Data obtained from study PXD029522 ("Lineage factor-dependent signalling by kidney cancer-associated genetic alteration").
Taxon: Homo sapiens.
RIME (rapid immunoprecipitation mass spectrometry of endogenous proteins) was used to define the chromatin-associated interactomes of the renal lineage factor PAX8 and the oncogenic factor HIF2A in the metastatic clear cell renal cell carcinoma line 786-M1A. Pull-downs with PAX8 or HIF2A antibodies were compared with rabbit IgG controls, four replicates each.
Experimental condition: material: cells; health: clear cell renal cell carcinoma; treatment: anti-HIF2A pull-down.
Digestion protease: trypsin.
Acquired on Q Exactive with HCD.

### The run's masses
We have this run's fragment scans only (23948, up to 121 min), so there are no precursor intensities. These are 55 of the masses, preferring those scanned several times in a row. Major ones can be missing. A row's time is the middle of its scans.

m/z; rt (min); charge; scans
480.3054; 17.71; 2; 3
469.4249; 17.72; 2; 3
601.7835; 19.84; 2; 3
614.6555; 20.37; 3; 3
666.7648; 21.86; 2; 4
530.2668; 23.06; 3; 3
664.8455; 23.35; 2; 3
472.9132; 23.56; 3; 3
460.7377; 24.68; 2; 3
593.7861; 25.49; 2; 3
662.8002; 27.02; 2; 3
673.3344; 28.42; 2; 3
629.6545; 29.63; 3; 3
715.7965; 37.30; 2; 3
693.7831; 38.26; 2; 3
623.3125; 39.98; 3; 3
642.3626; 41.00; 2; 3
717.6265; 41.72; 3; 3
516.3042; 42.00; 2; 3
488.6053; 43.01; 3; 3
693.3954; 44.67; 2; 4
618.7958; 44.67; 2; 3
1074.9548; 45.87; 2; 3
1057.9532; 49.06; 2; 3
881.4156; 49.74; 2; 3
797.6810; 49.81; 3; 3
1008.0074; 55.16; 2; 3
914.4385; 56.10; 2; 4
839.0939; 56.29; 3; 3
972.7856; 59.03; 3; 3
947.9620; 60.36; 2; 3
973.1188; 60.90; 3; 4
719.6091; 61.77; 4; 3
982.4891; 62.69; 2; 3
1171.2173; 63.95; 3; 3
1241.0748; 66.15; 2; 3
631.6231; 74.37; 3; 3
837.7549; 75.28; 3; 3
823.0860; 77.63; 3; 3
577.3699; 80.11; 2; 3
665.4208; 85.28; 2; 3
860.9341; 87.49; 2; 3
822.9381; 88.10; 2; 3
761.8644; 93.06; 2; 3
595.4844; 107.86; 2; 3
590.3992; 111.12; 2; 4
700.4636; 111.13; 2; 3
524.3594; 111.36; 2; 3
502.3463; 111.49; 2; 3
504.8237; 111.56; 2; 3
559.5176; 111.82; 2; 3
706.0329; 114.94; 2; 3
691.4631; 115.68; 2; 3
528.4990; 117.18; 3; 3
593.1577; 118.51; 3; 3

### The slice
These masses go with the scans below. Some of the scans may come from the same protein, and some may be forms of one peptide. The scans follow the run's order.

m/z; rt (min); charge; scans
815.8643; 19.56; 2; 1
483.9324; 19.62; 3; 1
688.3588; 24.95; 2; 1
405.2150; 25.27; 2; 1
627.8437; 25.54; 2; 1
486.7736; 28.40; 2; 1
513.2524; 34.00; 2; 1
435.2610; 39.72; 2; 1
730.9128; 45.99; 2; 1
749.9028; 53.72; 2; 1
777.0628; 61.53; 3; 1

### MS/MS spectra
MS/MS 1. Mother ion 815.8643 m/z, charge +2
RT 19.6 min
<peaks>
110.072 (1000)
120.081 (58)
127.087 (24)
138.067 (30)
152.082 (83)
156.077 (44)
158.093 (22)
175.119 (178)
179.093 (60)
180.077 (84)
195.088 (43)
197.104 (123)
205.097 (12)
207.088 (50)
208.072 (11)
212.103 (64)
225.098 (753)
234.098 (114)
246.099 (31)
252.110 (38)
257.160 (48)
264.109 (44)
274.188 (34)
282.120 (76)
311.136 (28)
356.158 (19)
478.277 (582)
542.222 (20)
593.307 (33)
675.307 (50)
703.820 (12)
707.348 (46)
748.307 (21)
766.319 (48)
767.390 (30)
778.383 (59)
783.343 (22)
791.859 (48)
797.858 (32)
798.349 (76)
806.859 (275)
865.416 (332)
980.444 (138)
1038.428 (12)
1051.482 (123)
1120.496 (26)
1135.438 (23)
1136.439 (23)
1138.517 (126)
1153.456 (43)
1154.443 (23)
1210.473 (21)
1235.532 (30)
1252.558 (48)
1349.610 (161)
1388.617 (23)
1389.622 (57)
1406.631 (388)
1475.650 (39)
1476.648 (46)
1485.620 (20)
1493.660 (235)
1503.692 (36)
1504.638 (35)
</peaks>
Top candidate: HSGPNSADSANDGFVR (0.99)
Peak annotations:
* 110.072 = imm(H)
* 120.081 = imm(F)
* 158.093 = y1-NH3+
* 175.119 = y1+
* 197.104 = a2+
* 205.097 = internal GF
* 207.088 = b2-H2O+
* 212.103 = internal PN
* 225.098 = b2+
* 257.160 = y2-NH3+
* 264.109 = b3-H2O+
* 274.188 = y2+
* 282.120 = b3+
* 356.158 = internal SGPN
* 478.277 = y4+
* 593.307 = y5+
* 675.307 = y13++
* 703.820 = y14++
* 707.348 = y6+
* 748.307 = b8-H2O+
* 766.319 = b8+
* 778.383 = y7+
* 806.859 = parent-H2O++
* 865.416 = y8+
* 980.444 = y9+
* 1038.428 = b11+
* 1051.482 = y10+
* 1120.496 = y11-H2O+
* 1135.438 = b12-H2O+
* 1136.439 = b12-H2O+ isotope
* 1138.517 = y11+
* 1153.456 = b12+
* 1210.473 = b13+
* 1235.532 = y12-NH3+
* 1252.558 = y12+
* 1349.610 = y13+
* 1388.617 = y14-H2O+
* 1406.631 = y14+
* 1475.650 = y15-H2O+
* 1476.648 = y15-NH3+
* 1493.660 = y15+

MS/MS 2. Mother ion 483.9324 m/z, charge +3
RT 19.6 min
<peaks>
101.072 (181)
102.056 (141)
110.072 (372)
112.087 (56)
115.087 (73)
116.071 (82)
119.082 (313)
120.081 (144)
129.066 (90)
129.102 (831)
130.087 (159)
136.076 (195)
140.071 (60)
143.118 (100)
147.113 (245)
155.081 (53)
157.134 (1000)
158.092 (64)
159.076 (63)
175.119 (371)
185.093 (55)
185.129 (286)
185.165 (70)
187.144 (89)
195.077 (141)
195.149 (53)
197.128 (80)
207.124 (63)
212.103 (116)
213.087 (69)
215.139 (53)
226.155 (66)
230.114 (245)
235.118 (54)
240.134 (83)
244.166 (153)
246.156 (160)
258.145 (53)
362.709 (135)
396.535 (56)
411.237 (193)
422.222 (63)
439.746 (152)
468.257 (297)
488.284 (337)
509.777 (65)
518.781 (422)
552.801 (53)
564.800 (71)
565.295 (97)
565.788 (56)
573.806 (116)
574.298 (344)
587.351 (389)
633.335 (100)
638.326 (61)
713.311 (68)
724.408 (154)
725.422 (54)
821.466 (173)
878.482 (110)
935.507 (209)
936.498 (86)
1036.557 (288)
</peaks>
Top candidate: ALTQTGGPHVK(+114.03)AR (0.90)
Peak annotations:
* 101.072 = imm(Q)
* 110.072 = imm(H)
* 112.087 = imm(R-NH3)
* 155.081 = internal GP
* 157.134 = a2+
* 158.092 = y1-NH3+
* 159.076 = internal TG
* 175.119 = y1+
* 185.129 = b2+
* 187.144 = internal LT-CO
* 197.128 = internal LT-H2O
* 207.124 = internal PH-CO
* 212.103 = internal GGP
* 215.139 = internal LT
* 230.114 = internal TQ
* 235.118 = internal PH
* 246.156 = y2+
* 362.709 = y5++
* 411.237 = y6++
* 439.746 = y7++
* 468.257 = y8++
* 488.284 = y3+
* 509.777 = y9-H2O++
* 518.781 = y9++
* 573.806 = y10-H2O++
* 574.298 = y10-NH3++
* 587.351 = y4+
* 633.335 = y11++
* 724.408 = y5+
* 821.466 = y6+
* 878.482 = y7+
* 935.507 = y8+
* 1036.557 = y9+

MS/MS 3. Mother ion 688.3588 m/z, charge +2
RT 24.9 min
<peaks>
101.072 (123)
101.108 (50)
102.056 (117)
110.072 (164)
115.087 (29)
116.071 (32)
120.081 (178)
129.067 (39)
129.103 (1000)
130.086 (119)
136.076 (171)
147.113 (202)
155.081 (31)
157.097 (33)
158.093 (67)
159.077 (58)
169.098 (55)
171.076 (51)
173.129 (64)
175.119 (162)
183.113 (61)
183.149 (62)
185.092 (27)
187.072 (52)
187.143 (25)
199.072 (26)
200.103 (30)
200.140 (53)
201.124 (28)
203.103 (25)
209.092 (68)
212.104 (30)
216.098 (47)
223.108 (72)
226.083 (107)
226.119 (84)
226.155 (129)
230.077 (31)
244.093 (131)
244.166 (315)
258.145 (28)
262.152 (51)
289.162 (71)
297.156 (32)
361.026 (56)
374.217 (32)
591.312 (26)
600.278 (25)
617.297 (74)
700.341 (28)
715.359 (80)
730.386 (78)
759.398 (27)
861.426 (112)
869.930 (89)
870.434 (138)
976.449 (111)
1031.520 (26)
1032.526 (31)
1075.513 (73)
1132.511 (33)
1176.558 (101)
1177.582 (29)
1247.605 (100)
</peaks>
Top candidate: KATVDMLQAEGGR (0.99)
Peak annotations:
* 101.072 = imm(Q)
* 101.108 = a1+
* 102.056 = imm(E)
* 158.093 = y1-NH3+
* 175.119 = y1+
* 183.113 = b2-NH3+
* 200.140 = b2+
* 226.083 = internal EGG-H2O
* 244.093 = internal EGG
* 289.162 = y3+
* 600.278 = y6-NH3+
* 617.297 = y6+
* 730.386 = y7+
* 759.398 = b7+
* 861.426 = y8+
* 870.434 = b8-NH3+
* 976.449 = y9+
* 1075.513 = y10+
* 1176.558 = y11+
* 1247.605 = y12+

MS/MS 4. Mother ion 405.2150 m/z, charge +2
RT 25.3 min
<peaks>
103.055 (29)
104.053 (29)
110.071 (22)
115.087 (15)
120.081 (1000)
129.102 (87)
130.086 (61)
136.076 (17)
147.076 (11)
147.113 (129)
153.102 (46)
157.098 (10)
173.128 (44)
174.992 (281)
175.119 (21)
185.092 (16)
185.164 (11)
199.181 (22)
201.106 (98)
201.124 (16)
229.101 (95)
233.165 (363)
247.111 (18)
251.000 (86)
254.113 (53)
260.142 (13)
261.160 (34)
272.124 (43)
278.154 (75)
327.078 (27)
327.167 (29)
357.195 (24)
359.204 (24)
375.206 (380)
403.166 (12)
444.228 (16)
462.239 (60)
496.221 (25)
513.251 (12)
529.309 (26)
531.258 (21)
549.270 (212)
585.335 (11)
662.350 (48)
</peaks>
Top candidate: FISSPMK (0.90)
Peak annotations:
* 104.053 = imm(M)
* 120.081 = imm(F)
* 129.102 = y1-H2O+
* 130.086 = y1-NH3+
* 147.113 = y1+
* 157.098 = internal SP-CO
* 173.128 = internal IS-CO
* 185.092 = internal SP
* 201.106 = internal PM-CO
* 201.124 = internal IS
* 229.101 = internal PM
* 233.165 = a2+
* 254.113 = internal SSP-H2O
* 260.142 = y2-H2O+
* 261.160 = b2+
* 272.124 = internal SSP
* 278.154 = y2+
* 357.195 = y3-H2O+
* 375.206 = y3+
* 403.166 = internal SSPM
* 444.228 = y4-H2O+
* 462.239 = y4+
* 531.258 = y5-H2O+
* 549.270 = y5+
* 662.350 = y6+

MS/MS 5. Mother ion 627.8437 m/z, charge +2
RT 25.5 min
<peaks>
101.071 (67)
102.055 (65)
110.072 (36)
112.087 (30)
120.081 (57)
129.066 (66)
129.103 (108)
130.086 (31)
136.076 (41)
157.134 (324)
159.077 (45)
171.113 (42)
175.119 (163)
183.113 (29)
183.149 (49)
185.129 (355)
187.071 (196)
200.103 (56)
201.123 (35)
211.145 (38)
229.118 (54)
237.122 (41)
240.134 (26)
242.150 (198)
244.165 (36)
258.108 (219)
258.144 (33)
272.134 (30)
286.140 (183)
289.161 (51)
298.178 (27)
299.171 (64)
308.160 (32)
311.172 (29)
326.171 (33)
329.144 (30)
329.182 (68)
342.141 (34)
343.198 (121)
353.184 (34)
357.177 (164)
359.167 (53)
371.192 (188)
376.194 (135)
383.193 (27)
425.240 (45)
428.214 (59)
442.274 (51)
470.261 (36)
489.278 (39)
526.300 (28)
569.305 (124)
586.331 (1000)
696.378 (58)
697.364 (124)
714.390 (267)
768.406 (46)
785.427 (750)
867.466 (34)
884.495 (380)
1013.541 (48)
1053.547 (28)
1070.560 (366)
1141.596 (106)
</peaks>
Top candidate: not identified

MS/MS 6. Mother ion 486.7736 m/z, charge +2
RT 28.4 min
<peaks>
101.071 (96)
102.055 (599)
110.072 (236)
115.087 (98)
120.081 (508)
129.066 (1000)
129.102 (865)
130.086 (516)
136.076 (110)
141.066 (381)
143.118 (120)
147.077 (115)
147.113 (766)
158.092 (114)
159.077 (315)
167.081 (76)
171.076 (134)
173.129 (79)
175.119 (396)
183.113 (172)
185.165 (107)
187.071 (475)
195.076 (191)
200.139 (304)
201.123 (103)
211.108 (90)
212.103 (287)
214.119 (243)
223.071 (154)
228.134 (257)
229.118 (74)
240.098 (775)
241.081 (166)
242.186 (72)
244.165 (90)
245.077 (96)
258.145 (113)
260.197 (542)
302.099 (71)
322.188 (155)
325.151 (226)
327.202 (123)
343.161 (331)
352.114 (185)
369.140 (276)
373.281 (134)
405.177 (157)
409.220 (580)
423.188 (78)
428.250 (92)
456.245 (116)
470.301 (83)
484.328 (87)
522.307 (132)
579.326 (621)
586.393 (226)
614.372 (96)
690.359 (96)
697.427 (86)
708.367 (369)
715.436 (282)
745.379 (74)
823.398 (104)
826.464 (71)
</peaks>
Top candidate: EQEVNILK (0.90)
Peak annotations:
* 101.071 = imm(Q)
* 102.055 = a1+
* 129.102 = y1-H2O+
* 130.086 = y1-NH3+
* 147.113 = y1+
* 240.098 = b2-H2O+
* 241.081 = b2-NH3+
* 242.186 = y2-H2O+
* 244.165 = y4++
* 260.197 = y2+
* 325.151 = internal EVN-H2O
* 327.202 = internal VNI
* 343.161 = internal EVN
* 369.140 = b3-H2O+
* 373.281 = y3+
* 456.245 = internal EVNI
* 470.301 = y4-NH3+
* 586.393 = y5+
* 697.427 = y6-H2O+
* 715.436 = y6+
* 826.464 = y7-NH3+

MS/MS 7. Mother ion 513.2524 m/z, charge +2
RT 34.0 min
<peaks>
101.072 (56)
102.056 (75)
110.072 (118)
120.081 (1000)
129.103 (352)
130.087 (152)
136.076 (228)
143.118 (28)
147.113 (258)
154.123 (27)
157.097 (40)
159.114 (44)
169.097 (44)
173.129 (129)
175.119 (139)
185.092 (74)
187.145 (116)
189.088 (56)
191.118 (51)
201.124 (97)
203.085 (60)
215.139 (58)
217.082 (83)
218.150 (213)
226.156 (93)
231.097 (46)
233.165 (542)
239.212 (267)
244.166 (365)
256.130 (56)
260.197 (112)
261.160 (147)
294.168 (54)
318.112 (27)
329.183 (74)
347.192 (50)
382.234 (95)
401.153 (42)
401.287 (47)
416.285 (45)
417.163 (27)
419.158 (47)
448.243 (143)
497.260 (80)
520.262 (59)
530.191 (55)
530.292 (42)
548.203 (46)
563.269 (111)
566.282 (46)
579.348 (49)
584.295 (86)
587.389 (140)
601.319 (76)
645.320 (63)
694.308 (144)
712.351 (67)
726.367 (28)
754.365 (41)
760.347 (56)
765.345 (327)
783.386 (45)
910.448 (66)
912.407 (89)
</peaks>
Top candidate: LFAMDTEAK (0.99)
Peak annotations:
* 102.056 = imm(E)
* 120.081 = imm(F)
* 129.103 = y1-H2O+
* 130.087 = y1-NH3+
* 147.113 = y1+
* 189.088 = internal DT-CO
* 201.124 = y2-NH3+
* 203.085 = internal AM
* 217.082 = internal DT
* 218.150 = y2+
* 231.097 = internal TE
* 233.165 = a2+
* 261.160 = b2+
* 318.112 = internal AMD
* 329.183 = y3-H2O+
* 347.192 = y3+
* 417.163 = internal DTEA
* 419.158 = internal AMDT
* 448.243 = y4+
* 563.269 = y5+
* 694.308 = y6+
* 765.345 = y7+
* 912.407 = y8+

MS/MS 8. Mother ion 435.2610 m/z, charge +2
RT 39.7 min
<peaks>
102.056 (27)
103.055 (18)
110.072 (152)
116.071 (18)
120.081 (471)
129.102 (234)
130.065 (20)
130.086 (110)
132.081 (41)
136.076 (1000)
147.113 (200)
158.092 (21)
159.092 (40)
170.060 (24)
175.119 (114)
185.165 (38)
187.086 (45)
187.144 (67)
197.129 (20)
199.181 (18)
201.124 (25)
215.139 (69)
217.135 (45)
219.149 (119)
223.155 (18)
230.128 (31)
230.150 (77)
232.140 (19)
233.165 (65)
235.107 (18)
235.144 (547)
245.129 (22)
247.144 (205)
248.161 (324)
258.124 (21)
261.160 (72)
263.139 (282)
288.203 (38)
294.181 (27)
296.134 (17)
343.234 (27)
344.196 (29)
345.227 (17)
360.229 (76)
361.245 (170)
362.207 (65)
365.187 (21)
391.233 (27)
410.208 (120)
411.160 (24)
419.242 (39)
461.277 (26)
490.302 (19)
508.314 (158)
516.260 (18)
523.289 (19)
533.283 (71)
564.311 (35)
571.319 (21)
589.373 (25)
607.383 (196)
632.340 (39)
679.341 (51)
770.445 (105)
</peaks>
Top candidate: VYVFLTK (0.99)
Peak annotations:
* 120.081 = imm(F)
* 129.102 = y1-H2O+
* 130.086 = y1-NH3+
* 136.076 = imm(Y)
* 147.113 = y1+
* 187.144 = internal LT-CO
* 197.129 = internal LT-H2O
* 215.139 = internal LT
* 219.149 = internal VF-CO
* 230.150 = y2-H2O+
* 233.165 = internal FL-CO
* 235.144 = a2+
* 245.129 = b2-H2O+
* 247.144 = internal VF
* 248.161 = y2+
* 261.160 = internal FL
* 263.139 = b2+
* 343.234 = y3-H2O+
* 344.196 = b3-H2O+
* 360.229 = internal VFL
* 361.245 = y3+
* 362.207 = b3+
* 410.208 = internal YVF
* 461.277 = internal VFLT
* 490.302 = y4-H2O+
* 508.314 = y4+
* 523.289 = internal YVFL
* 589.373 = y5-H2O+
* 607.383 = y5+
* 770.445 = y6+

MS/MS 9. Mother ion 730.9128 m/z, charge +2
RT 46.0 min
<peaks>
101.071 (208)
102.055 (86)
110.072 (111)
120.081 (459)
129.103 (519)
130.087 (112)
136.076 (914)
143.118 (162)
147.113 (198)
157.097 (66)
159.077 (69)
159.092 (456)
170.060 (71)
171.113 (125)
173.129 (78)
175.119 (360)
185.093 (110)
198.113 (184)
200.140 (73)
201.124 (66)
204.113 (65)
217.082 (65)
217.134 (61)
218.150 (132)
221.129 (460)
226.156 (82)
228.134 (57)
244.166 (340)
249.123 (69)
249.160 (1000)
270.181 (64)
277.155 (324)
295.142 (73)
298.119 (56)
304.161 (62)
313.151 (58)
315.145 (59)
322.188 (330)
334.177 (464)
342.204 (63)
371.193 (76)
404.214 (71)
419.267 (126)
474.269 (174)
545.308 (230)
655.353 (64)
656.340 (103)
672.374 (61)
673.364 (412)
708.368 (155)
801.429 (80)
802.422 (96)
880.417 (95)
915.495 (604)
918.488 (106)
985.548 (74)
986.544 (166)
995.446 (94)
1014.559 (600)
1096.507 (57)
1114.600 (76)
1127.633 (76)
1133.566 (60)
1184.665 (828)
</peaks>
Top candidate: YIGIVK(+114.03)QAGLER (0.90)
Peak annotations:
* 101.071 = imm(Q)
* 102.055 = imm(E)
* 136.076 = imm(Y)
* 143.118 = internal IG-CO
* 171.113 = internal IG
* 175.119 = y1+
* 249.160 = a2+
* 270.181 = internal GIV
* 277.155 = b2+
* 304.161 = y2+
* 334.177 = b3+
* 342.204 = internal VK(+114.03)
* 371.193 = internal K(+114.03)Q
* 474.269 = y4+
* 545.308 = y5+
* 655.353 = y6-H2O+
* 656.340 = y6-NH3+
* 673.364 = y6+
* 915.495 = y7+
* 1014.559 = y8+
* 1127.633 = y9+
* 1184.665 = y10+

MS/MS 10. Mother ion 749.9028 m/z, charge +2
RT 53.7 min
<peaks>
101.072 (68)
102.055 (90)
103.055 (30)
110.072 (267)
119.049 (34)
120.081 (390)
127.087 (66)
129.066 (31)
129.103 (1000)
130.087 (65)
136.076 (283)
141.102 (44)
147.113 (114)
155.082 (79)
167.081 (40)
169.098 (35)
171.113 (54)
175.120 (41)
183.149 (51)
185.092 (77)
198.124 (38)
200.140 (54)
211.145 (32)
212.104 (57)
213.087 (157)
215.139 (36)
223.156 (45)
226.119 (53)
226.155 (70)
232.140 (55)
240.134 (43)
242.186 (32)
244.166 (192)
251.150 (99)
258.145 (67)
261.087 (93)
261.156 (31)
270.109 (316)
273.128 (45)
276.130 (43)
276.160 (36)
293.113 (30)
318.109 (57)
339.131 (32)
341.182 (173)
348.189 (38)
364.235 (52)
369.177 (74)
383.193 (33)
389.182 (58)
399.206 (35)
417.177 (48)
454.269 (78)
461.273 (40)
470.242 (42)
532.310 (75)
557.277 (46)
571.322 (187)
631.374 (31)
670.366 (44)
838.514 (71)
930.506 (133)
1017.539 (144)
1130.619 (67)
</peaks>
Top candidate: GPDVLSPAMVALSNK (0.99)
Peak annotations:
* 127.087 = a2+
* 129.103 = y1-H2O+
* 130.087 = y1-NH3+
* 147.113 = y1+
* 155.082 = b2+
* 261.156 = y2+
* 270.109 = b3+
* 341.182 = a4+
* 348.189 = y3+
* 369.177 = b4+
* 399.206 = internal PAMV
* 461.273 = y4+
* 470.242 = internal PAMVA
* 532.310 = y5+
* 631.374 = y6+
* 930.506 = y9+
* 1017.539 = y10+
* 1130.619 = y11+

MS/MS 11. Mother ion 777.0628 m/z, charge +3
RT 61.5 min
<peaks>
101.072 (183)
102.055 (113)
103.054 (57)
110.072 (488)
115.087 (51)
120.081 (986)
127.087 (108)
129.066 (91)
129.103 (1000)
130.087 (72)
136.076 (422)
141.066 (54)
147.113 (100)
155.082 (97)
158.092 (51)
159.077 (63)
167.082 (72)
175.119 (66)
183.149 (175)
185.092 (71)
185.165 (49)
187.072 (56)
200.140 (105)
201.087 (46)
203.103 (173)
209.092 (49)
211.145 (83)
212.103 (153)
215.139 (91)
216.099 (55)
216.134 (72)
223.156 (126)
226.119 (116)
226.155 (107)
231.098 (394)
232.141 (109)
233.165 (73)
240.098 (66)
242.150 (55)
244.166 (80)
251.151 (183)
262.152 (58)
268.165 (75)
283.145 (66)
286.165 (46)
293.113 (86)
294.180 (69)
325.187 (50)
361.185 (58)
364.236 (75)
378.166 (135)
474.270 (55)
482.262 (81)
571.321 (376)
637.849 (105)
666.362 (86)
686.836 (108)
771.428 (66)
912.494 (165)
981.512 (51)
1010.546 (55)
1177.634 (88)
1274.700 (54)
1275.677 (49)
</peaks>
Top candidate: TEFLGAAPLGPPVS(+79.97)PPHVSTFK (0.98)
Peak annotations:
* 102.055 = imm(E)
* 110.072 = imm(H)
* 120.081 = imm(F)
* 129.103 = y1-H2O+
* 130.087 = y1-NH3+
* 147.113 = y1+
* 203.103 = a2+
* 231.098 = b2+
* 242.150 = internal LGA
* 268.165 = internal PLG
* 294.180 = y2+
* 378.166 = b3+
* 482.262 = y4+
* 637.849 = y12-H3PO4++
* 666.362 = y13-H3PO4++
* 686.836 = y12++
* 771.428 = y15-H3PO4++
* 912.494 = y8+
* 981.512 = y9-H3PO4+
* 1177.634 = y11-H3PO4+
* 1274.700 = y12-H3PO4+

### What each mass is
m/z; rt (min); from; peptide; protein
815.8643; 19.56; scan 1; HSGPNSADSANDGFVR; HNRNPF
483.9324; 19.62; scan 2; ALTQTGGPHVK(+114.03)AR; FLNA
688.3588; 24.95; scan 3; KATVDMLQAEGGR; MACF1
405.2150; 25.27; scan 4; FISSPMK; -
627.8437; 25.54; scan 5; unknown; -
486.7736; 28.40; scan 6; EQEVNILK; MYH9
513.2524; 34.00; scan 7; LFAMDTEAK; EPAS1
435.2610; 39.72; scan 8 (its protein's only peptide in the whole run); VYVFLTK; HPX (rests on one peptide)
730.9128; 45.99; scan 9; YIGIVK(+114.03)QAGLER; HNRNPF
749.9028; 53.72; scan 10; GPDVLSPAMVALSNK; EPAS1
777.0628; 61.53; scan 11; TEFLGAAPLGPPVS(+79.97)PPHVSTFK; EPAS1

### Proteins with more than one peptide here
- Scans 1 and 9: 2 peptides of Heterogeneous nuclear ribonucleoprotein F (HNRNPF, P52597). These scans cover residues 99-114 and 219-230 of its 415 residues.
- Scans 7, 10 and 11: 3 peptides of Endothelial PAS domain-containing protein 1 (EPAS1, Q99814). These scans cover residues 504-512, 659-680 and 691-705 of its 870 residues.